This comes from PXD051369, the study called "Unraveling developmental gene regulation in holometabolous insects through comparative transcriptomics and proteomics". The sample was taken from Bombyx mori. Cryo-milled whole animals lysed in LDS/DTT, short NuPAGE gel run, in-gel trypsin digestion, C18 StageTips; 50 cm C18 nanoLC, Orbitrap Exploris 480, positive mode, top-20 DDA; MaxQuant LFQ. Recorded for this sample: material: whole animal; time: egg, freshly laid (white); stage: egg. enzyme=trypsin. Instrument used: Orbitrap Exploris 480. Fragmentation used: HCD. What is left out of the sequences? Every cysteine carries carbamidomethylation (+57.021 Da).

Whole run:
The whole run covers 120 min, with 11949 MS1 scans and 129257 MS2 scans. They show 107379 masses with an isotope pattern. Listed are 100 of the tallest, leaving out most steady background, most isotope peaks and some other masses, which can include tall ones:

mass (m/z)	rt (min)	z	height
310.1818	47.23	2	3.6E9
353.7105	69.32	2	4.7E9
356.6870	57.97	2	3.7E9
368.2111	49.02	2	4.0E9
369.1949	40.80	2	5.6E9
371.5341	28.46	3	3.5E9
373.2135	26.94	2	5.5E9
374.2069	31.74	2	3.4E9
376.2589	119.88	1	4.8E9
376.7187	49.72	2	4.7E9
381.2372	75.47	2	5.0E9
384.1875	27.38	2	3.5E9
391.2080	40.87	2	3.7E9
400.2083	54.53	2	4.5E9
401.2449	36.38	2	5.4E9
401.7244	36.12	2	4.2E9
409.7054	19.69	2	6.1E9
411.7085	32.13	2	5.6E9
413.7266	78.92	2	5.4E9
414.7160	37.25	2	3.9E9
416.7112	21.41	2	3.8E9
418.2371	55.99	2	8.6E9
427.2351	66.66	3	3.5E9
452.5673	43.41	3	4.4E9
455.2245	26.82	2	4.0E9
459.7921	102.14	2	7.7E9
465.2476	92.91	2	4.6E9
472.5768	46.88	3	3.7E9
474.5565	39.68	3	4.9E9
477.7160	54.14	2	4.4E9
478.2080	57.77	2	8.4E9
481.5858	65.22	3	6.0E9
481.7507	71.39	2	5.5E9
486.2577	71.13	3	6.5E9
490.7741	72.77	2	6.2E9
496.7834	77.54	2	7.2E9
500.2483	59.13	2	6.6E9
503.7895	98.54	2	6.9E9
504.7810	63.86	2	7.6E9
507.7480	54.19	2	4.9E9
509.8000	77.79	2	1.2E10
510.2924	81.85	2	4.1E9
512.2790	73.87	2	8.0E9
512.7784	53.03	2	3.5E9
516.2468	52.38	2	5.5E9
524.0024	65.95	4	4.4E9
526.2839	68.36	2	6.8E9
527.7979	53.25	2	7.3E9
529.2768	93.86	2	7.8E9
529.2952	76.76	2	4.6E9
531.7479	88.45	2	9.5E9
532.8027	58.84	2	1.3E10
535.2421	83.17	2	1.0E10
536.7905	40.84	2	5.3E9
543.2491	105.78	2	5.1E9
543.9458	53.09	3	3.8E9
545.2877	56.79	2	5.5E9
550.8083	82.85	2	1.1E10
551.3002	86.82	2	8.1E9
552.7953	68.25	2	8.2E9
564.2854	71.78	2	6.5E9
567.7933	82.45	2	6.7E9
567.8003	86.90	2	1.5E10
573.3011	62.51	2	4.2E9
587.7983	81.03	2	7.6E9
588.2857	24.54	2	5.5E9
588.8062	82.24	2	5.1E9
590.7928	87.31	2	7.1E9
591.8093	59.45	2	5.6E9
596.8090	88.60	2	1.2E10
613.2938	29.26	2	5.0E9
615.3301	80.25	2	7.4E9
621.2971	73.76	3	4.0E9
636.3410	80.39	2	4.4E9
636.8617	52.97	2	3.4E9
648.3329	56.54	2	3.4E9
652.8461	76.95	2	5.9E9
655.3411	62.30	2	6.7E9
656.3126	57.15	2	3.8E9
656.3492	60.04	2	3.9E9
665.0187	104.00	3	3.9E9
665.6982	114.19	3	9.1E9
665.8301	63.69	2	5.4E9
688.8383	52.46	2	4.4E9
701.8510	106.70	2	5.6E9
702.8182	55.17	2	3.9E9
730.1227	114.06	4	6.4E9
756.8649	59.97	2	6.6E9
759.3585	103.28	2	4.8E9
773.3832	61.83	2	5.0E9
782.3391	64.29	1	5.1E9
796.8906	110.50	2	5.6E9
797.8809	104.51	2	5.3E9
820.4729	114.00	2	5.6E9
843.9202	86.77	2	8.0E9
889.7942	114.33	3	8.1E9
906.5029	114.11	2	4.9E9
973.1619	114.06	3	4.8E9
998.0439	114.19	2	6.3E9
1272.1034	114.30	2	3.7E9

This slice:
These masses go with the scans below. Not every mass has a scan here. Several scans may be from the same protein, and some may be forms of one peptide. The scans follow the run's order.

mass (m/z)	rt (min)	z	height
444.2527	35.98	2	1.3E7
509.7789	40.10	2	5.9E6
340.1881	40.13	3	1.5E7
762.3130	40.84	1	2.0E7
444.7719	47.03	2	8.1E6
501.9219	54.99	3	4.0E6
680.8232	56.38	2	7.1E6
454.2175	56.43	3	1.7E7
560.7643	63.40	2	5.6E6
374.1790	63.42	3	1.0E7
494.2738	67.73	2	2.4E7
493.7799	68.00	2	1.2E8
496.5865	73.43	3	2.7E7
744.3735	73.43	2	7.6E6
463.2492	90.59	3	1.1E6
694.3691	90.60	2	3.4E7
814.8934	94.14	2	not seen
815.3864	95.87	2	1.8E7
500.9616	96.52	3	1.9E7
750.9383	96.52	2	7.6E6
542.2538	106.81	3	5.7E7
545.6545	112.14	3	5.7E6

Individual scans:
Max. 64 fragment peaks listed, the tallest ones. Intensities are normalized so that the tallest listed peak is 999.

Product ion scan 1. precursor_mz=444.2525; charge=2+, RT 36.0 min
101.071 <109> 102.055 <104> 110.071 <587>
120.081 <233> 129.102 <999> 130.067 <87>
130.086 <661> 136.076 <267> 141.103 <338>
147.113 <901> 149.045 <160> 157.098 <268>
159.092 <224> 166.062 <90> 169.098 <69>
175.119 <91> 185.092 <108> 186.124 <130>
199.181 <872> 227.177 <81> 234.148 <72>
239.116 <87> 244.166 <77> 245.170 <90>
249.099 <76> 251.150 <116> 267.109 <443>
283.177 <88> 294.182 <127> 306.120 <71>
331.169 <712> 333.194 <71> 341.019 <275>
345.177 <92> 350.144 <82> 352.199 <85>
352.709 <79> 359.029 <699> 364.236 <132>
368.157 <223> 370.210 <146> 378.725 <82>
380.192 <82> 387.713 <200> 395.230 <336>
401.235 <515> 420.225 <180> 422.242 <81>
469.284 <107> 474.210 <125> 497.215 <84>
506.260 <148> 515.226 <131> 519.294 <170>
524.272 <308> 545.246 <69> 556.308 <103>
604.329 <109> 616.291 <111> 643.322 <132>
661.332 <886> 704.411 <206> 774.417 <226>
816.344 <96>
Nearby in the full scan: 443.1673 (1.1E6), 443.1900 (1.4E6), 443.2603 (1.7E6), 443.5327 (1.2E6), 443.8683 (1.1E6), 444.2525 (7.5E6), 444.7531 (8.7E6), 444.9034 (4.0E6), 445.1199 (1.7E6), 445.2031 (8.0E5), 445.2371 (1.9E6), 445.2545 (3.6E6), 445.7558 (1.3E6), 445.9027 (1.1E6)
Potential peptides:
- IIHETFK (prob. 0.99)
From: Uncharacterized protein (e96h0303, Q402D2)
Explained peaks: {"Imm-E": 102.055, "Imm-H": 110.071, "Imm-F": 120.081, "y_1-H2O": 129.102, "y_1-NH3": 130.086, "y_1": 147.113, "a_2": 199.181, "b_2": 227.177, "internal-HE-CO": 239.116, "internal-HE-H2O": 249.099, "internal-IH": 251.150, "internal-HE": 267.109, "y_2": 294.182, "y_5^2+": 331.169, "internal-HET-H2O": 350.144, "b_3": 364.236, "internal-HET": 368.157, "internal-IHE": 380.192, "y_6^2+": 387.713, "y_3": 395.230, "y_4-H2O": 506.260, "internal-HETF": 515.226, "y_4": 524.272, "y_5-H2O": 643.322, "y_5": 661.332, "y_6": 774.417}

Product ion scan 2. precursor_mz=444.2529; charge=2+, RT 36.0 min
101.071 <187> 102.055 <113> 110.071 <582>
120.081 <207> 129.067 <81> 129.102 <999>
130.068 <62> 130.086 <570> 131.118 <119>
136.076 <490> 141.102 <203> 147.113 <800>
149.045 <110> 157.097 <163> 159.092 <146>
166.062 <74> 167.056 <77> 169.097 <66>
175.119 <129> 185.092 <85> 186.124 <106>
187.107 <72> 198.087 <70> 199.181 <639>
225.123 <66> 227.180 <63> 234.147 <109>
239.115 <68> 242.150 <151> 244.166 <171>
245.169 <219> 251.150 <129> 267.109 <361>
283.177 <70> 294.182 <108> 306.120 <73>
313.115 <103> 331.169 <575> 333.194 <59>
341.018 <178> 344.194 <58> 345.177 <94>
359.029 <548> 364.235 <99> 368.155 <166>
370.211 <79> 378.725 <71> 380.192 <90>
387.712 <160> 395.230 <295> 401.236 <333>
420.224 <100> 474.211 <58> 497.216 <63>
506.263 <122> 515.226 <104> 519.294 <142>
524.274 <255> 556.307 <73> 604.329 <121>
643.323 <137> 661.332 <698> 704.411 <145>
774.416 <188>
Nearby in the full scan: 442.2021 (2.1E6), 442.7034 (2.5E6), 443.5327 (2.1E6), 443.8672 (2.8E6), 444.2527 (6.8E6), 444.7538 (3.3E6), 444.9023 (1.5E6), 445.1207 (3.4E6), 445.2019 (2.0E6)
Same precursor as scan 1 and at about the same time. Recurring here: scan 1's y_1, y_2, y_3, y_4, y_5, y_5^2+, y_6 and y_6^2+.
Potential peptides:
- IIHETFK (prob. 0.99)
From: Uncharacterized protein (e96h0303, Q402D2)
Explained peaks: {"Imm-E": 102.055, "Imm-H": 110.071, "Imm-F": 120.081, "y_1-H2O": 129.102, "y_1-NH3": 130.086, "y_1": 147.113, "a_2": 199.181, "internal-HE-CO": 239.115, "internal-IH": 251.150, "internal-HE": 267.109, "y_2": 294.182, "y_5^2+": 331.169, "b_3": 364.235, "internal-HET": 368.155, "internal-IHE": 380.192, "y_6^2+": 387.712, "y_3": 395.230, "y_4-H2O": 506.263, "internal-HETF": 515.226, "y_4": 524.274, "y_5-H2O": 643.323, "y_5": 661.332, "y_6": 774.416}

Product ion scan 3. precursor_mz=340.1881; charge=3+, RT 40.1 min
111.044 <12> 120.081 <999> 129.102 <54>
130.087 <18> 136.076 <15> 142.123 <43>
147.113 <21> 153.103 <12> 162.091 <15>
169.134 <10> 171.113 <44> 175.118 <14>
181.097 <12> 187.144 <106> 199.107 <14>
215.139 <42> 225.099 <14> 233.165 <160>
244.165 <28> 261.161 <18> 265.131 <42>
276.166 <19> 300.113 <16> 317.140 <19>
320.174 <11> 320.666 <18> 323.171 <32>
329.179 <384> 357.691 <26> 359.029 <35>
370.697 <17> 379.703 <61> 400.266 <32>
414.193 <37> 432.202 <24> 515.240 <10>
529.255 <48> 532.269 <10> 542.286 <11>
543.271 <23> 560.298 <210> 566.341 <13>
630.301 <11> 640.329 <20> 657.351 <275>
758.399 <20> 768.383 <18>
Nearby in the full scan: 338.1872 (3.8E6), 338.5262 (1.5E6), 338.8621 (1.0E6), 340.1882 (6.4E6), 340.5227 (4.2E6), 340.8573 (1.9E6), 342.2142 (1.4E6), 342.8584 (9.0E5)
Potential peptides:
- FITPCRPK (prob. 0.99)
From: Uncharacterized protein (e96h0303, Q402D2)
Explained peaks: {"Imm-F": 120.081, "y_1-H2O": 129.102, "y_1-NH3": 130.087, "y_1": 147.113, "internal-TP-CO": 171.113, "internal-TP-H2O": 181.097, "internal-IT-CO": 187.144, "internal-TP": 199.107, "internal-IT": 215.139, "a_2": 233.165, "y_2": 244.165, "b_2": 261.161, "internal-CR": 317.140, "y_5-NH3^2+": 320.666, "y_5^2+": 329.179, "y_6-H2O^2+": 370.697, "y_6^2+": 379.703, "y_3": 400.266, "internal-PCR": 414.193, "internal-TPCR": 515.240, "y_4-H2O": 542.286, "y_4-NH3": 543.271, "y_4": 560.298, "y_5-NH3": 640.329, "y_5": 657.351, "y_6": 758.399}

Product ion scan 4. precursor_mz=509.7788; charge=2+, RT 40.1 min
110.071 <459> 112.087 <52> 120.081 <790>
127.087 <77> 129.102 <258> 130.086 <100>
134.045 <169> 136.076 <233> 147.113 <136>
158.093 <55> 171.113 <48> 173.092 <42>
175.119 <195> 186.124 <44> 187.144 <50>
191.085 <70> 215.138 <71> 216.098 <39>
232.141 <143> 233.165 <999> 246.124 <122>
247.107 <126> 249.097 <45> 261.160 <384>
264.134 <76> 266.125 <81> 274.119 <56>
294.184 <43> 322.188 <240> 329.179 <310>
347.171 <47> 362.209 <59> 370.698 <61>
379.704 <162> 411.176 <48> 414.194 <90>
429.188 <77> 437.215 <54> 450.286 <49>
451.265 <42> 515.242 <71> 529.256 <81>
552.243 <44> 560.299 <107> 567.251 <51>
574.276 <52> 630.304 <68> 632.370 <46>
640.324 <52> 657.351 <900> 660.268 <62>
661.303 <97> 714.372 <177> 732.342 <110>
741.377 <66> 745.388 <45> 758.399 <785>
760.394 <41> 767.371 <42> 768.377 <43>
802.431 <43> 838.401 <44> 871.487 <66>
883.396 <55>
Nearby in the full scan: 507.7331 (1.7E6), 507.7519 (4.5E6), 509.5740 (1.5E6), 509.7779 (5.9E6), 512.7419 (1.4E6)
Same neutral mass as scan 3, in a different charge state and at about the same time. Shared peaks include that scan's b_2, y_1, y_4, y_5, y_5^2+, y_6 and y_6^2+.
Potential peptides:
- FITPCRPK (prob. 0.99)
From: Uncharacterized protein (e96h0303, Q402D2)
Explained peaks: {"Imm-R-NH3": 112.087, "Imm-F": 120.081, "y_1-H2O": 129.102, "y_1-NH3": 130.086, "y_1": 147.113, "internal-IT-CO": 187.144, "internal-IT": 215.138, "a_2": 233.165, "b_2": 261.160, "y_5^2+": 329.179, "b_3": 362.209, "y_6-H2O^2+": 370.698, "y_6^2+": 379.704, "internal-PCR": 414.194, "internal-TPCR": 515.242, "y_4": 560.299, "y_5-NH3": 640.324, "y_5": 657.351, "y_6-NH3": 741.377, "y_6": 758.399, "y_7": 871.487}

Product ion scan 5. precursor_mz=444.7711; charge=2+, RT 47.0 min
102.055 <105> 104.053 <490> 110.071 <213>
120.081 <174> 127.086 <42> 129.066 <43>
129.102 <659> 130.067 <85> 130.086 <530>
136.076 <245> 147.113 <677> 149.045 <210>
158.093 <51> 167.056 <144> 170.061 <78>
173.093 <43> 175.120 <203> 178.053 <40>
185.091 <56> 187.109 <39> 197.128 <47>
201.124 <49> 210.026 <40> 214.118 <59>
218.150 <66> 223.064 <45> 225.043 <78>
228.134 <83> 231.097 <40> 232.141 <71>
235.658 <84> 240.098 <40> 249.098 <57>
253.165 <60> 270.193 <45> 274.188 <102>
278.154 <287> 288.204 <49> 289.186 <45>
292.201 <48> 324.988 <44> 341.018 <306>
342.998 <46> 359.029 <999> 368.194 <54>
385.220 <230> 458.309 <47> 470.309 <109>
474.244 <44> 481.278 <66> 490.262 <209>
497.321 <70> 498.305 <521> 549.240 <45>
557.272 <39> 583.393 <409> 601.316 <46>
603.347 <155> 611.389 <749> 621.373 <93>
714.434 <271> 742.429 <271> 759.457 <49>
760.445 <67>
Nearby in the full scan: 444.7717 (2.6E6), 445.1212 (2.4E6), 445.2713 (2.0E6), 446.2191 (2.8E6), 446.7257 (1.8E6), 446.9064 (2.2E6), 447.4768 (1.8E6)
Potential peptides:
- IRDIIMK (prob. 0.75)
- something else (prob. 0.25)
From: Uncharacterized protein (e96h0303, Q402D2), if the peptide is right
Explained peaks: {"Imm-M": 104.053, "y_1-H2O": 129.102, "y_1-NH3": 130.086, "y_1": 147.113, "b_2-NH3": 253.165, "b_2": 270.193, "y_2": 278.154, "b_3-NH3": 368.194, "b_3": 385.220, "a_4": 470.309, "b_4-NH3": 481.278, "b_4": 498.305, "a_5": 583.393, "b_5": 611.389, "a_6": 714.434, "b_6": 742.429}

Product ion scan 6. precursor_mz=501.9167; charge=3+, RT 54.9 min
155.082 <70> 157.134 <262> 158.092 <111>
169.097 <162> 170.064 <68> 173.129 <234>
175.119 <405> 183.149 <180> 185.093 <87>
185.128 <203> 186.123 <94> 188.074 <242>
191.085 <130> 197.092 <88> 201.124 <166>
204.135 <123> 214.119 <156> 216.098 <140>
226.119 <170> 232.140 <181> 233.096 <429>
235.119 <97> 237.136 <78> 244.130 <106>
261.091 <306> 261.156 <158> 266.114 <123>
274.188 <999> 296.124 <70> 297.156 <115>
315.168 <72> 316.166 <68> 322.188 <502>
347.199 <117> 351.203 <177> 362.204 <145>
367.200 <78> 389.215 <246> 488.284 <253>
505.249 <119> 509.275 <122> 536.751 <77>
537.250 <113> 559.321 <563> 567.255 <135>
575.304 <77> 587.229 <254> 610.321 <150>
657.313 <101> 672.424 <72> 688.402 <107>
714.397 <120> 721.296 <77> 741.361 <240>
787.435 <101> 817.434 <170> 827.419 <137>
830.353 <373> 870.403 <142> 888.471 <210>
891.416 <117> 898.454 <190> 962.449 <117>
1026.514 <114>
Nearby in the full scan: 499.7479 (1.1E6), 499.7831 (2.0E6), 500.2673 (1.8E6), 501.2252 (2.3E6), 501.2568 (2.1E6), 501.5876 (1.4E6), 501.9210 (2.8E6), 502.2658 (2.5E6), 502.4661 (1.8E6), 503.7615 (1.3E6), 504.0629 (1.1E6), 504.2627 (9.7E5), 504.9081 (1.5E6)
Potential peptides:
- VNTVQAGLHM(ox)DFR (prob. 0.99)
From: Uncharacterized protein (e96h0303, Q402D2)
Explained peaks: {"y_1-NH3": 158.092, "y_1": 175.119, "a_2": 186.123, "b_2-NH3": 197.092, "b_2": 214.119, "b_3-H2O": 297.156, "b_3": 315.168, "y_2": 322.188, "y_9-H2O^2+": 536.751, "y_9-NH3^2+": 537.250, "y_5-CH4SO": 657.313, "y_7-CH4SO": 827.419, "y_7": 891.416, "y_8-CH4SO": 898.454, "y_8": 962.449, "y_9-CH4SO": 1026.514}
Looks chimeric with: MEMTFTNK (2+, m/z 501.22): b_2 261.091, y_2 261.156, y_3 362.204, y_4 509.275, y_5 610.321, y_6 741.361, y_7 870.403

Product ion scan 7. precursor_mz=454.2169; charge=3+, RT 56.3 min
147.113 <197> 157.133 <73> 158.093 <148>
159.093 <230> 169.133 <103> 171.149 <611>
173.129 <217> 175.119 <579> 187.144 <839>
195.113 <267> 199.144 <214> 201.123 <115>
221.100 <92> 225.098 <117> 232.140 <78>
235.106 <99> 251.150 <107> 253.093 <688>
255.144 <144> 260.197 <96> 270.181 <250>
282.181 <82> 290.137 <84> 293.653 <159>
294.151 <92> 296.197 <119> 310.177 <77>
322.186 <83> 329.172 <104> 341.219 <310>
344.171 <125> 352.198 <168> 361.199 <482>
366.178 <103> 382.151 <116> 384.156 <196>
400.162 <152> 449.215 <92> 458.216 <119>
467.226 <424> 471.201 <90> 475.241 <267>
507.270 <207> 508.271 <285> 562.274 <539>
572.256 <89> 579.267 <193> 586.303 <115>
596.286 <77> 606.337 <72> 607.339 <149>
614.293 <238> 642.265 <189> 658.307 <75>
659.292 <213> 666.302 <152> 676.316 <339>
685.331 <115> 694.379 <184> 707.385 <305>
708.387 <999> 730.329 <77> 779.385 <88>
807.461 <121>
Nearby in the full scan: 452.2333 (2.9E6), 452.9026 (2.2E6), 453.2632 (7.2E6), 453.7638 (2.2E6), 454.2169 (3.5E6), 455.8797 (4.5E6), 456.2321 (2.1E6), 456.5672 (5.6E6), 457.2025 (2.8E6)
Potential peptides:
- TIHDFANSNWR (prob. 0.99)
From: Uncharacterized protein (e96h0303, Q402D2)
Explained peaks: {"y_1-NH3": 158.093, "Imm-W": 159.093, "y_1": 175.119, "a_2": 187.144, "y_2-NH3": 344.171, "b_3": 352.198, "y_2": 361.199, "internal-IHD": 366.178, "internal-HDF": 400.162, "b_4-H2O": 449.215, "y_3-NH3": 458.216, "b_4": 467.226, "internal-HDFA": 471.201, "y_3": 475.241, "y_4": 562.274, "a_5": 586.303, "b_5-H2O": 596.286, "b_5": 614.293, "y_5-H2O": 658.307, "y_5-NH3": 659.292, "y_5": 676.316, "b_6": 685.331, "y_6-NH3": 730.329}

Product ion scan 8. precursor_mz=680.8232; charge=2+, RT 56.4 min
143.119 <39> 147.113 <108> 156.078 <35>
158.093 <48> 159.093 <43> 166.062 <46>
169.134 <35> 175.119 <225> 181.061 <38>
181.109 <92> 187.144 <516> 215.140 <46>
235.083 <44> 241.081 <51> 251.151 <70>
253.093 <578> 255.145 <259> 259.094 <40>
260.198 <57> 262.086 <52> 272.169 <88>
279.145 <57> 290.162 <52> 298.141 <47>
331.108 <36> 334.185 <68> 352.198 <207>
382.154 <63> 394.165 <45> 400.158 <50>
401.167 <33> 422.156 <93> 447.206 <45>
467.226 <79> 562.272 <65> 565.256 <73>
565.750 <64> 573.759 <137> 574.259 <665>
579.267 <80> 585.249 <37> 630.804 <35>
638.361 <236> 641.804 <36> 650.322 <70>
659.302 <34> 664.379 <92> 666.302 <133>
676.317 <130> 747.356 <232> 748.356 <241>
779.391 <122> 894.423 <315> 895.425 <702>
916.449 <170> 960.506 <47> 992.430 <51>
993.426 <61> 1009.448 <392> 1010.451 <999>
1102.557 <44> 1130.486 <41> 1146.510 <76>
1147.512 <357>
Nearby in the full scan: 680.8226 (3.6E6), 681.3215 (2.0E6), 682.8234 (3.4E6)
Same neutral mass as scan 7, at another charge and at about the same time. Shared peaks include that scan's b_3, b_4, y_1, y_4 and y_5.
Potential peptides:
- TIHDFANSNWR (prob. 0.99)
From: Uncharacterized protein (e96h0303, Q402D2)
Explained peaks: {"y_1-NH3": 158.093, "Imm-W": 159.093, "y_1": 175.119, "a_2": 187.144, "b_2": 215.140, "b_3-H2O": 334.185, "b_3": 352.198, "b_4": 467.226, "y_4": 562.272, "y_9^2+": 573.759, "y_5": 676.317, "y_6": 747.356, "y_7": 894.423, "y_8-NH3": 992.430, "y_8-NH3 13C": 993.426, "y_8": 1009.448, "y_9": 1146.510}

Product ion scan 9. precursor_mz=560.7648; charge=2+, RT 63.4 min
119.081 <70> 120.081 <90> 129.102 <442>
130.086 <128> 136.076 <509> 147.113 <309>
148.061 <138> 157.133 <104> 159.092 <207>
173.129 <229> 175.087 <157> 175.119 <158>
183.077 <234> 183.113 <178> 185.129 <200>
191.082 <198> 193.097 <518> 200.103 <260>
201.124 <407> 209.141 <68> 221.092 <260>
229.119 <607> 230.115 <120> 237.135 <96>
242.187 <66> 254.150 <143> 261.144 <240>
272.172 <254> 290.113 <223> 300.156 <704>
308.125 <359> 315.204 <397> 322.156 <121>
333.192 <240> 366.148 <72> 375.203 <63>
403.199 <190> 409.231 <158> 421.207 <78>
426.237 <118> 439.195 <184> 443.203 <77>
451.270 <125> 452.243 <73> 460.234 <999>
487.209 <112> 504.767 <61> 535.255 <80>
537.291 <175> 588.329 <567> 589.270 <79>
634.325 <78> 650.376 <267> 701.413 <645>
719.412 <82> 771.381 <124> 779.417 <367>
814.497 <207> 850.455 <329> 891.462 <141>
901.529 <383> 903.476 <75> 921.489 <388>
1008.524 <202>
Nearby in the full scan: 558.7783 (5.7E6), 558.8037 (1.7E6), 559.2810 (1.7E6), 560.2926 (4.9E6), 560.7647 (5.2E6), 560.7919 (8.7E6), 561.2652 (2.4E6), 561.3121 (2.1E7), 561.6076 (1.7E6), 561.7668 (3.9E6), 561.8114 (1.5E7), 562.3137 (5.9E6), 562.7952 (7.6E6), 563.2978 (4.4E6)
Potential peptides:
- YWHVSDWK (prob. 0.90)
From: Uncharacterized protein (e96h0303, Q402D2)
Explained peaks: {"y_1-H2O": 129.102, "y_1-NH3": 130.086, "Imm-Y": 136.076, "y_1": 147.113, "Imm-W": 159.092, "a_2": 322.156, "y_2": 333.192, "b_3": 487.209, "y_4": 535.255, "y_5": 634.325, "y_6": 771.381}

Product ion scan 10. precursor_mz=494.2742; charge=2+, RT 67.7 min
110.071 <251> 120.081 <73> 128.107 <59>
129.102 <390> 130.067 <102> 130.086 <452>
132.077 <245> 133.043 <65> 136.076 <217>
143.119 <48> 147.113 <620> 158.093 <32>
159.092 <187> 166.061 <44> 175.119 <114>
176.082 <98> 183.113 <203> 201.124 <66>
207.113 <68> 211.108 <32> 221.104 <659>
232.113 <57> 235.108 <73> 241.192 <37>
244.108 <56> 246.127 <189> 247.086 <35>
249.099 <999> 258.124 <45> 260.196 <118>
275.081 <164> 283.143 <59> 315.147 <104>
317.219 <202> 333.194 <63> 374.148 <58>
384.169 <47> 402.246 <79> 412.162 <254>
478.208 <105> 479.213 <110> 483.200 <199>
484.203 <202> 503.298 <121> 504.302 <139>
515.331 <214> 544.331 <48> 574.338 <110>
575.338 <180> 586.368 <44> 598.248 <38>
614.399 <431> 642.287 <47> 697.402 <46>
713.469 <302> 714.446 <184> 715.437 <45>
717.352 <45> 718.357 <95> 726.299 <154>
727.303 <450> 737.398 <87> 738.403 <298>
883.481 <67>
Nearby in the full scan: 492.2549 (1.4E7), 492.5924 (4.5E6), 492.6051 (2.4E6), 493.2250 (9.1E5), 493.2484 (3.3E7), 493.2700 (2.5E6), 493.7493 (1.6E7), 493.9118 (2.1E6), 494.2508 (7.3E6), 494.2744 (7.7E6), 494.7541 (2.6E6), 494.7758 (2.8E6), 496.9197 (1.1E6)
Potential peptides:
- NCVVLNLR (prob. 0.90)
From: Uncharacterized protein (e96h0303, Q402D2)
Explained peaks: {"Imm-C(cam)": 133.043, "y_1-NH3": 158.093, "y_1": 175.119, "a_2": 247.086, "b_2": 275.081, "b_3": 374.148, "y_3": 402.246, "y_4": 515.331, "y_5": 614.399, "y_6": 713.469}

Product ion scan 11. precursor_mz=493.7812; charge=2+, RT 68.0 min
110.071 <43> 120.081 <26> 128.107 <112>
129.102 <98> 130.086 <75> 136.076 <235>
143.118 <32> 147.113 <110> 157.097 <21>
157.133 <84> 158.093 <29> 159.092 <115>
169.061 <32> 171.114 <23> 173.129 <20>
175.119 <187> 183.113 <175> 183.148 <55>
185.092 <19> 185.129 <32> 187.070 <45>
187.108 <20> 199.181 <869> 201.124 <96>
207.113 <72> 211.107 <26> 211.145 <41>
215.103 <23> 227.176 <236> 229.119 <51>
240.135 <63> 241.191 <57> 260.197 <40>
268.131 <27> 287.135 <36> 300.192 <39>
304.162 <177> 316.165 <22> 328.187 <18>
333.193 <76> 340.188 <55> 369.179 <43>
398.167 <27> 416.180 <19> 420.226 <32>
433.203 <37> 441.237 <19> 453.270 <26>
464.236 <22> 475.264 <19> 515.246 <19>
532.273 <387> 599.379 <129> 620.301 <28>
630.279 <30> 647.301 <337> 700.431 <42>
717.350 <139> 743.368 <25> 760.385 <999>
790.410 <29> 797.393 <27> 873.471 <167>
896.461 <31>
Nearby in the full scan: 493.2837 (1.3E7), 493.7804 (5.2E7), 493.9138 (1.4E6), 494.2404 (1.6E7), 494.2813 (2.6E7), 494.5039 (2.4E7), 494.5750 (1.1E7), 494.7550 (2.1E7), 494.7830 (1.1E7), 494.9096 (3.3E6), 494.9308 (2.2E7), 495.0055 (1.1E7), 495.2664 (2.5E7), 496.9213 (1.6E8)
Potential peptides:
- IILDVEER (prob. 0.99)
From: Uncharacterized protein (e96h0303, Q402D2)
Explained peaks: {"y_1-NH3": 158.093, "y_1": 175.119, "internal-DV-CO": 187.108, "a_2": 199.181, "internal-LD-CO": 201.124, "internal-DV": 215.103, "b_2": 227.176, "internal-LD": 229.119, "y_2-NH3": 287.135, "y_2": 304.162, "internal-LDV": 328.187, "y_3-NH3": 416.180, "y_3": 433.203, "y_4-NH3": 515.246, "y_4": 532.273, "y_5-NH3": 630.279, "y_5": 647.301, "y_6": 760.385, "y_7": 873.471}

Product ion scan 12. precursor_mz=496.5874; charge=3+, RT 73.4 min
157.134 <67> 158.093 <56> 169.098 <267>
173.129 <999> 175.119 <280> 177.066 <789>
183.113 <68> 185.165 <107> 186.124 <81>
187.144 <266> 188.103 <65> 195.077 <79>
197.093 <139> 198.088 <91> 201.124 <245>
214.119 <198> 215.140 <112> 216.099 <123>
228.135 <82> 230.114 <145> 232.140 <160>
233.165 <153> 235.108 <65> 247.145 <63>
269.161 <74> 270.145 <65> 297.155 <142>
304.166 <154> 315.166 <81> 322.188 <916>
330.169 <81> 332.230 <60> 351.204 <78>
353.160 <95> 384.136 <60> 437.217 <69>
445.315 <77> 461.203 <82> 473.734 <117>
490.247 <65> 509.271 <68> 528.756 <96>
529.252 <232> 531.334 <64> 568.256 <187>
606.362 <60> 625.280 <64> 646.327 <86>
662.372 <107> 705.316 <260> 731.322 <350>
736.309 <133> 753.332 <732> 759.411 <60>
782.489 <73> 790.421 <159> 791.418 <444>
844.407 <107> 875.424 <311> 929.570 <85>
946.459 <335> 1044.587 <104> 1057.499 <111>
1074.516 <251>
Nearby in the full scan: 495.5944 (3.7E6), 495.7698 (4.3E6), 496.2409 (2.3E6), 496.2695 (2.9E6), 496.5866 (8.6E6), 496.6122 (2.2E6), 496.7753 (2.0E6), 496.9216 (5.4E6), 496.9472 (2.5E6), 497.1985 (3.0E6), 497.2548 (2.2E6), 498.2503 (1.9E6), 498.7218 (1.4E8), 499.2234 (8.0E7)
Compared with scan 6, this peptide measures about 15.99 Da lighter. Recurring here: that scan's b_2, b_3, y_1 and y_2. Shifted by that mass: scan 6's y_7 to 875.424, y_8 to 946.459.
Potential peptides:
- VNTVQAGLHMDFR (prob. 0.99)
From: Uncharacterized protein (e96h0303, Q402D2)
Explained peaks: {"y_1-NH3": 158.093, "y_1": 175.119, "a_2": 186.124, "b_2-NH3": 197.093, "b_2": 214.119, "b_3-H2O": 297.155, "b_3": 315.166, "y_2": 322.188, "y_5^2+": 353.160, "internal-HMD": 384.136, "y_3": 437.217, "y_8^2+": 473.734, "y_9-H2O^2+": 528.756, "y_9-NH3^2+": 529.252, "y_4": 568.256, "y_5": 705.316, "y_7": 875.424, "y_8": 946.459, "y_9-NH3": 1057.499, "y_9": 1074.516}

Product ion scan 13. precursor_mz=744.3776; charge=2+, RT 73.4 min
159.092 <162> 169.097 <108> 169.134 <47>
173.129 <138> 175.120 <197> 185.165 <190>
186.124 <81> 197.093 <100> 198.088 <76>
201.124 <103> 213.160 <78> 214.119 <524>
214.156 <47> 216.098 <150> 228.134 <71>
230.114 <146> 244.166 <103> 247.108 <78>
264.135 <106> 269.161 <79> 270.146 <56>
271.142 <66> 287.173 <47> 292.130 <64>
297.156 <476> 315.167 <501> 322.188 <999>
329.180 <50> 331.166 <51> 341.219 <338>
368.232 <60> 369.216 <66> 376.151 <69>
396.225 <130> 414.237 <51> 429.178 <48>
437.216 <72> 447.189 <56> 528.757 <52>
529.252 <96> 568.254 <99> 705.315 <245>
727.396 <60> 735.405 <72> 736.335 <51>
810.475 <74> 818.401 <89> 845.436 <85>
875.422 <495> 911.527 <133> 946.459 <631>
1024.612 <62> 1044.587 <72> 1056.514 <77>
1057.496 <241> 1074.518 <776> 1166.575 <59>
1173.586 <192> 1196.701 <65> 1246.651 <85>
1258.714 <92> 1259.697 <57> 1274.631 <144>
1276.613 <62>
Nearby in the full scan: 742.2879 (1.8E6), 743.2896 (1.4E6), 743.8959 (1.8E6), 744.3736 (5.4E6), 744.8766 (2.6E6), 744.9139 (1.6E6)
The same neutral mass as scan 12, in a different charge state and at about the same time. Shared peaks include scan 12's y_1, y_2, y_3, y_4, y_5, y_7, y_8 and y_9.
Potential peptides:
- VNTVQAGLHMDFR (prob. 0.99)
From: Uncharacterized protein (e96h0303, Q402D2)
Explained peaks: {"internal-TV-CO": 173.129, "y_1": 175.120, "a_2": 186.124, "b_2-NH3": 197.093, "internal-NT-H2O": 198.088, "internal-TV": 201.124, "b_2": 214.119, "internal-NT": 216.098, "internal-VQ": 228.134, "a_3": 287.173, "b_3-H2O": 297.156, "b_3": 315.167, "y_2": 322.188, "internal-TVQ": 329.180, "b_4-H2O": 396.225, "b_4": 414.237, "y_3": 437.216, "y_9-H2O^2+": 528.757, "y_9-NH3^2+": 529.252, "y_4": 568.254, "y_5": 705.315, "y_6": 818.401, "y_7": 875.422, "y_8": 946.459, "y_9-H2O": 1056.514, "y_9-NH3": 1057.496, "y_9": 1074.518, "b_11": 1166.575, "y_10": 1173.586, "y_11": 1274.631}

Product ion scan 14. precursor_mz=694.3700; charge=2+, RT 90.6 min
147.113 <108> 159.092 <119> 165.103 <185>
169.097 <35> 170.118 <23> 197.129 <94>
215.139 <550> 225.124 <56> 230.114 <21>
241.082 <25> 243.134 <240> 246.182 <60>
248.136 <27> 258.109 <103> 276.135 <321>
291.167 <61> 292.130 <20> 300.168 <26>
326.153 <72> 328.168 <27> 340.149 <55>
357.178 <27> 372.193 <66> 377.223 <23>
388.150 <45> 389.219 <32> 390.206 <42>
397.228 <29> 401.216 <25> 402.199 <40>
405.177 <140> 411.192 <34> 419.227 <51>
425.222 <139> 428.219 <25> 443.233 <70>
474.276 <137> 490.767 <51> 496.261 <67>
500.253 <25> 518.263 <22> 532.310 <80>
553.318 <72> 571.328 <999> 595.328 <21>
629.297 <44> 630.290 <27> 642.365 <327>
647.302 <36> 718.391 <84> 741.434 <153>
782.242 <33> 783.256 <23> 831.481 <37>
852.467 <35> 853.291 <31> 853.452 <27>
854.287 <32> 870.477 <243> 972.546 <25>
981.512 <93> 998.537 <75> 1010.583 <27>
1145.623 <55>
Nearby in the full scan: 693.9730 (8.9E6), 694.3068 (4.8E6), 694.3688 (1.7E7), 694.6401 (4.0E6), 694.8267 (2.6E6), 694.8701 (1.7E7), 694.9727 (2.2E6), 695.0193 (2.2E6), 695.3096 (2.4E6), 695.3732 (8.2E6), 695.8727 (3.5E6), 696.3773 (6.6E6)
Potential peptides:
- EIFQEVAPPMVK (prob. 0.99)
From: Uncharacterized protein (e96h0303, Q402D2)
Explained peaks: {"y_1": 147.113, "internal-AP": 169.097, "a_2": 215.139, "b_2-H2O": 225.124, "internal-QE-CO": 230.114, "b_2": 243.134, "y_2": 246.182, "internal-QE": 258.109, "internal-FQ": 276.135, "internal-PPM": 326.153, "internal-PMV": 328.168, "internal-QEV": 357.178, "b_3-H2O": 372.193, "y_3": 377.223, "internal-IFQ": 389.219, "b_3": 390.206, "internal-FQE": 405.177, "internal-PPMV": 425.222, "y_4": 474.276, "y_9-H2O^2+": 490.767, "b_4-H2O": 500.253, "b_4": 518.263, "y_5": 571.328, "b_5-H2O": 629.297, "y_6": 642.365, "b_5": 647.302, "y_7": 741.434, "y_8-H2O": 852.467, "y_8-NH3": 853.452, "y_8": 870.477, "y_9-NH3": 981.512, "y_9": 998.537}

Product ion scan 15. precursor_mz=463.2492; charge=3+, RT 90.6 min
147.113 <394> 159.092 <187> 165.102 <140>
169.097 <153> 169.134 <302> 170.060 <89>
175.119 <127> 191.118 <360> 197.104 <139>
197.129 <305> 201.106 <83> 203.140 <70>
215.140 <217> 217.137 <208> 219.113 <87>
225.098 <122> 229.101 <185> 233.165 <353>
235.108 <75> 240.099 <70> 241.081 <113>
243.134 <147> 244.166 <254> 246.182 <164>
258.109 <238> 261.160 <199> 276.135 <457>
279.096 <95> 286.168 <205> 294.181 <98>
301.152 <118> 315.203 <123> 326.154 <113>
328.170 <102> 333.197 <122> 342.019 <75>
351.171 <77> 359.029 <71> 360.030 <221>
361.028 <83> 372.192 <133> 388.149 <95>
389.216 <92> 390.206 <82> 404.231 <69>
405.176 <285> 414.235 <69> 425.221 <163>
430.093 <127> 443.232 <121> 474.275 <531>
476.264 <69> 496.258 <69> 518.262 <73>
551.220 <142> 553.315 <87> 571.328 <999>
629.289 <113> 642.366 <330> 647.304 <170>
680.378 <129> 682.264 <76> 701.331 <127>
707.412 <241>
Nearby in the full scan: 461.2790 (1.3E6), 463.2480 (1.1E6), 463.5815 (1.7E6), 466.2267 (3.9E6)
Same neutral mass as scan 14, in a different charge state and at about the same time. Recurring here: scan 14's b_3, b_4, b_5, y_1, y_2, y_4, y_5 and y_6.
Potential peptides:
- EIFQEVAPPMVK (prob. 0.99)
From: Uncharacterized protein (e96h0303, Q402D2)
Explained peaks: {"y_1": 147.113, "a_2": 215.140, "b_2": 243.134, "y_2": 246.182, "y_5^2+": 286.168, "internal-PPM": 326.154, "internal-PMV": 328.170, "b_3-H2O": 372.192, "internal-IFQ": 389.216, "b_3": 390.206, "internal-FQE": 405.176, "internal-PPMV": 425.221, "y_4": 474.275, "b_4": 518.262, "y_5": 571.328, "b_5-H2O": 629.289, "y_6": 642.366, "b_5": 647.304}

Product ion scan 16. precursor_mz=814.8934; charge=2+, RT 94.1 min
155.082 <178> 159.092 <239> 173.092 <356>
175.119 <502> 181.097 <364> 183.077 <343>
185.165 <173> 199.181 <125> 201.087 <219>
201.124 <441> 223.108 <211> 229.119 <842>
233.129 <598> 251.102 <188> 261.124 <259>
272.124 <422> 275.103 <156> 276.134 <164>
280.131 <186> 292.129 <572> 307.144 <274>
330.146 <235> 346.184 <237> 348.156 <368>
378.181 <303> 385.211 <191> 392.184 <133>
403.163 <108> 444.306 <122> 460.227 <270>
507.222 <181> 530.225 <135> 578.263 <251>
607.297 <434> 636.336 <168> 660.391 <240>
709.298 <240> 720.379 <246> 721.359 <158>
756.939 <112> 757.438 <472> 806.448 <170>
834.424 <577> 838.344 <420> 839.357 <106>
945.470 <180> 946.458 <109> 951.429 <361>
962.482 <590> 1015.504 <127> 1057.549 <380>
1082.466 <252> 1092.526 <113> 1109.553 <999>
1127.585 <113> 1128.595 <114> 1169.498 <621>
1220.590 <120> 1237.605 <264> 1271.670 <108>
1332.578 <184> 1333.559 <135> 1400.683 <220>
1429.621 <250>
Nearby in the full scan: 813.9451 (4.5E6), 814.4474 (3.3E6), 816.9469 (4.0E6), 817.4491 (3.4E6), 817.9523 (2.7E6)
Potential peptides:
- VEYQFQNLFNGNR (prob. 0.99)
From: Uncharacterized protein (e96h0303, Q402D2)
Explained peaks: {"y_1": 175.119, "a_2": 201.124, "b_2": 229.119, "y_3": 346.184, "b_3": 392.184, "y_4": 460.227, "y_5": 607.297, "y_6": 720.379, "y_7": 834.424, "y_8": 962.482, "y_9-NH3": 1092.526, "y_9": 1109.553, "y_10-NH3": 1220.590, "y_10": 1237.605, "y_11": 1400.683}

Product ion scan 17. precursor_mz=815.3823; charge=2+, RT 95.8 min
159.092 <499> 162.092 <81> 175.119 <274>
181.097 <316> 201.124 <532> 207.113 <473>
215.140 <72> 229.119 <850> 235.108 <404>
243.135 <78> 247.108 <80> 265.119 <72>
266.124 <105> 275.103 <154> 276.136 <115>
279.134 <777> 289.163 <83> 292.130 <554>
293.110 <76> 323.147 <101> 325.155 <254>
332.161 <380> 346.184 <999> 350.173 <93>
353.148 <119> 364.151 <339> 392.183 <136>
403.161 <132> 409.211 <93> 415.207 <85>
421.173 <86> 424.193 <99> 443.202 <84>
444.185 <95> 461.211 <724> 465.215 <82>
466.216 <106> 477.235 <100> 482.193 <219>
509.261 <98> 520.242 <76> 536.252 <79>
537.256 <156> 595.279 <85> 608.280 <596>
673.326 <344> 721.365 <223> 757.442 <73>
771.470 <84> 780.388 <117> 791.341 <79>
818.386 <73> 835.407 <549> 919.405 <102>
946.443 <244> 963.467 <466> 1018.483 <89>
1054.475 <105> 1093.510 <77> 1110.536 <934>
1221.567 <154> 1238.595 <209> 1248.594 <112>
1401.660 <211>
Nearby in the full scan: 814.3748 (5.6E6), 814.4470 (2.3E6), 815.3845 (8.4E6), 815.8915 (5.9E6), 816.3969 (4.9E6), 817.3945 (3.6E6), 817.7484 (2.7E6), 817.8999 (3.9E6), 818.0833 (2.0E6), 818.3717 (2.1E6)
Relative to scan 16, the neutral mass is about 0.98 Da heavier. Shared peaks include that scan's b_2, b_3, y_1 and y_3. Shifted by that mass: scan 16's y_4 to 461.211, y_5 to 608.280, y_6 to 721.365, y_7 to 835.407, y_8 to 963.467.
Potential peptides:
- VEYQFQNLFN(deam)GNR (prob. 0.90)
From: Uncharacterized protein (e96h0303, Q402D2)
Explained peaks: {"y_1": 175.119, "a_2": 201.124, "b_2": 229.119, "internal-QF": 276.136, "y_2": 289.163, "internal-YQ": 292.130, "y_3": 346.184, "b_3": 392.183, "internal-EYQ-H2O": 403.161, "internal-EYQ": 421.173, "y_4-H2O": 443.202, "y_4-NH3": 444.185, "y_4": 461.211, "b_4": 520.242, "y_5": 608.280, "y_6": 721.365, "y_7-NH3": 818.386, "y_7": 835.407, "y_8-NH3": 946.443, "y_8": 963.467, "y_9-NH3": 1093.510, "y_9": 1110.536, "y_10-NH3": 1221.567, "y_10": 1238.595, "y_11": 1401.660}

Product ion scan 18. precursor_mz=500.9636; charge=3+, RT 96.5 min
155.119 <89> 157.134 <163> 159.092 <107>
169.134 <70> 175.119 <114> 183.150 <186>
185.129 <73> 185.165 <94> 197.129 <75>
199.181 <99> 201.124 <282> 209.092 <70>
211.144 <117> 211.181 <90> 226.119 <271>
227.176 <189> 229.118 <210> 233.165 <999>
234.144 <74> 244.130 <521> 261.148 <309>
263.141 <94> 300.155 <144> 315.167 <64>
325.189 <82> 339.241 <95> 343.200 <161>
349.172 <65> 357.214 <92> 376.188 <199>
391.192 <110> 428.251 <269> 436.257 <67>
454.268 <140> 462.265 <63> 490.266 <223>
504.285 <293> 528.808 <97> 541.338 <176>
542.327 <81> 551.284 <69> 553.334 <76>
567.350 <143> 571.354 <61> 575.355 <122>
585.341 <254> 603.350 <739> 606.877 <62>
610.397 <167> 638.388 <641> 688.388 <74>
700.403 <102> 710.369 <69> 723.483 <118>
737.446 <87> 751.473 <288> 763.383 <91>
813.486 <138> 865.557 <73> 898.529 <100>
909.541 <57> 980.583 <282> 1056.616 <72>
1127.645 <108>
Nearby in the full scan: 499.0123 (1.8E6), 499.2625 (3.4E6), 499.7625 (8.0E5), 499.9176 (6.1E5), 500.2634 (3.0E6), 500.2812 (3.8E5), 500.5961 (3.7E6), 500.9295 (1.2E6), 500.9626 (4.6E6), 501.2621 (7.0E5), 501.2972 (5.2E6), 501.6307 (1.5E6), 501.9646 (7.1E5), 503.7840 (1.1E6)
Potential peptides:
- LFDKVPIKDLALE (prob. 0.90)
From: Uncharacterized protein (e96h0303, Q402D2)
Explained peaks: {"a_2": 233.165, "b_4-NH3^2+": 244.130, "y_2": 261.148, "internal-DLA": 300.155, "internal-PIK": 339.241, "internal-DKV": 343.200, "internal-IKD": 357.214, "b_3": 376.188, "internal-KDLA": 428.251, "internal-PIKD": 454.268, "internal-FDKV": 490.266, "b_4": 504.285, "b_9^2+": 528.808, "internal-PIKDL": 567.350, "a_5": 575.355, "b_10^2+": 585.341, "b_5": 603.350, "internal-PIKDLA": 638.388, "y_6": 688.388, "b_6": 700.403, "b_7": 813.486, "y_8": 898.529, "y_9-NH3": 980.583, "b_9": 1056.616}

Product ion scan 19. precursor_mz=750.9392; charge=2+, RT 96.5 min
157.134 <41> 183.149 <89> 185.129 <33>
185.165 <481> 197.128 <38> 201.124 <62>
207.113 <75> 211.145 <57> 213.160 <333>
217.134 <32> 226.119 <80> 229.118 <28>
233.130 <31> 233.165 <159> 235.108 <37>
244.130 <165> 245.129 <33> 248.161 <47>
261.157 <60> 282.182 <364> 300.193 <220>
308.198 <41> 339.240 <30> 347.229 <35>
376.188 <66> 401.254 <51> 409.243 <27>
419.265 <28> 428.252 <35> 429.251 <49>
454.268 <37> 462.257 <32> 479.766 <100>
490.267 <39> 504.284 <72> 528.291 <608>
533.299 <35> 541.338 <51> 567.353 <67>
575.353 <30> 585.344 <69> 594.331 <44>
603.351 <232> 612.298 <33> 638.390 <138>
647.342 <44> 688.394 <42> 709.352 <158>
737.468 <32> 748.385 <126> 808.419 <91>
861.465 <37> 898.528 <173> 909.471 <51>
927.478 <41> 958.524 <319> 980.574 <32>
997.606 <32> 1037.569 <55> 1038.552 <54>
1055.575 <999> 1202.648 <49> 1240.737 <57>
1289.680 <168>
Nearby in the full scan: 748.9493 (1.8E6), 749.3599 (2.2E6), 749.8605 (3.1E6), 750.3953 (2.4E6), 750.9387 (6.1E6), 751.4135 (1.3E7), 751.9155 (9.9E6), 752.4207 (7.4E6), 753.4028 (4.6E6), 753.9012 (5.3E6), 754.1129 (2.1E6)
Same neutral mass as scan 18, at another charge and at about the same time. Recurring here: scan 18's b_3, b_4, b_5, y_6 and y_8.
Potential peptides:
- LFDKVPIKDLALE (prob. 0.90)
From: Uncharacterized protein (e96h0303, Q402D2)
Explained peaks: {"a_2": 233.165, "b_2": 261.157, "b_3": 376.188, "b_4": 504.284, "a_5": 575.353, "b_5": 603.351, "y_6": 688.394, "y_8": 898.528, "y_9-NH3": 980.574, "y_9": 997.606, "b_11": 1240.737}
Looks chimeric with: VISFPPITNADVTK (2+, m/z 751.42): b_2 213.160, y_2 248.161, b_3 300.193, y_3 347.229, y_4 462.257, y_5 533.299, y_6 647.342, y_7 748.385, y_8 861.465, y_9 958.524, y_10 1055.575, y_11 1202.648, y_12 1289.680

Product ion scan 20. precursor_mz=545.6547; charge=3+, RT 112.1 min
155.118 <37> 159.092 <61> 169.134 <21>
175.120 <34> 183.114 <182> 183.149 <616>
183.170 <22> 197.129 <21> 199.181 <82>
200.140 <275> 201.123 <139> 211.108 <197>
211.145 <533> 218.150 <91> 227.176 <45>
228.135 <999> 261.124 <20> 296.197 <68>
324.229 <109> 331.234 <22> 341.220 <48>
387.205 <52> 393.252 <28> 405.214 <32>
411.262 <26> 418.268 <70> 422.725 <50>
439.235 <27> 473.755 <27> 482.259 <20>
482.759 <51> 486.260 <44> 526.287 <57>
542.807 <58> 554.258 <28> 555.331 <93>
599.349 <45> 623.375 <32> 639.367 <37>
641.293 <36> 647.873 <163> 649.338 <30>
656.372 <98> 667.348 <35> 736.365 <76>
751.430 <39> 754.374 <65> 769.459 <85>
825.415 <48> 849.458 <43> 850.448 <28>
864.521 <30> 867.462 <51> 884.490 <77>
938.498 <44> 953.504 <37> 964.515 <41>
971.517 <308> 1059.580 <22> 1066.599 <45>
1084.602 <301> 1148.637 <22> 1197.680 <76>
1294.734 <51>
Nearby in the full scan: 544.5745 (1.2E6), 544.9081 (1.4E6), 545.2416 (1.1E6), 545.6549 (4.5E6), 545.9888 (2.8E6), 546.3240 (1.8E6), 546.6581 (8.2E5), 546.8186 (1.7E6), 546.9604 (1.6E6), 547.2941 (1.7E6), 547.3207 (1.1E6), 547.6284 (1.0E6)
Potential peptides:
- INIPLLSDLTHSIAK (prob. 0.99)
From: thioredoxin-dependent peroxiredoxin (101735759, W8FW07)
Explained peaks: {"internal-IP-CO": 183.149, "internal-LL-CO": 199.181, "a_2": 200.140, "y_2-NH3": 201.123, "b_2-NH3": 211.108, "internal-IP": 211.145, "y_2": 218.150, "internal-LL": 227.176, "b_2": 228.135, "internal-IPL": 324.229, "y_3": 331.234, "b_3": 341.220, "internal-PLLS": 411.262, "y_4": 418.268, "y_9^2+": 486.260, "internal-PLLSD": 526.287, "y_10^2+": 542.807, "y_5": 555.331, "y_11^2+": 599.349, "y_12-NH3^2+": 639.367, "y_12^2+": 647.873, "y_6": 656.372, "y_7": 769.459, "b_8-NH3": 849.458, "y_8-NH3": 867.462, "y_8": 884.490, "y_9-H2O": 953.504, "y_9": 971.517, "y_10-H2O": 1066.599, "y_10": 1084.602, "y_11": 1197.680, "y_12": 1294.734}

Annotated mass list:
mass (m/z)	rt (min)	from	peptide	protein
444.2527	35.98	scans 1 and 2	IIHETFK	Uncharacterized protein (Q402D2)
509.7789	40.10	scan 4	FITPCRPK	Uncharacterized protein (Q402D2)
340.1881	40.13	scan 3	FITPCRPK	Uncharacterized protein (Q402D2)
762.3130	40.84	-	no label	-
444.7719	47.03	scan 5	IRDIIMK (uncertain)	Uncharacterized protein (Q402D2), if the peptide is right
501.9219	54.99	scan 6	VNTVQAGLHM(ox)DFR	Uncharacterized protein (Q402D2)
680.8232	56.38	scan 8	TIHDFANSNWR	Uncharacterized protein (Q402D2)
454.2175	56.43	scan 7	TIHDFANSNWR	Uncharacterized protein (Q402D2)
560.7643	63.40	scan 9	YWHVSDWK	Uncharacterized protein (Q402D2)
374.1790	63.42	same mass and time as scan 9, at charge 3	YWHVSDWK	Uncharacterized protein (Q402D2)
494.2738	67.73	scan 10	NCVVLNLR	Uncharacterized protein (Q402D2)
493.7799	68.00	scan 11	IILDVEER	Uncharacterized protein (Q402D2)
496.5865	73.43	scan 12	VNTVQAGLHMDFR	Uncharacterized protein (Q402D2)
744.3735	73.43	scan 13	VNTVQAGLHMDFR	Uncharacterized protein (Q402D2)
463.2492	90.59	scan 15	EIFQEVAPPMVK	Uncharacterized protein (Q402D2)
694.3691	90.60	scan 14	EIFQEVAPPMVK	Uncharacterized protein (Q402D2)
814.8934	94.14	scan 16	VEYQFQNLFNGNR	Uncharacterized protein (Q402D2)
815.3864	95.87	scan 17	VEYQFQNLFN(deam)GNR	Uncharacterized protein (Q402D2)
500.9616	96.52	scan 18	LFDKVPIKDLALE	Uncharacterized protein (Q402D2)
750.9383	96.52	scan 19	LFDKVPIKDLALE	Uncharacterized protein (Q402D2)
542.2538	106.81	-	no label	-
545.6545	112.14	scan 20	INIPLLSDLTHSIAK	thioredoxin-dependent peroxiredoxin (W8FW07)

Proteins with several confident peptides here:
- Scans 1, 2, 3, 4, 6, 7, 8, 9, 10, 11, 12, 13, 14, 15, 16, 17, 18 and 19: 10 peptides of Uncharacterized protein (e96h0303, Q402D2). These scans cover residues 23-30, 66-78, 87-94, 142-149, 156-163, 172-184, 189-211 and 217-236 of its 236 residues. Scan 5 may belong here too.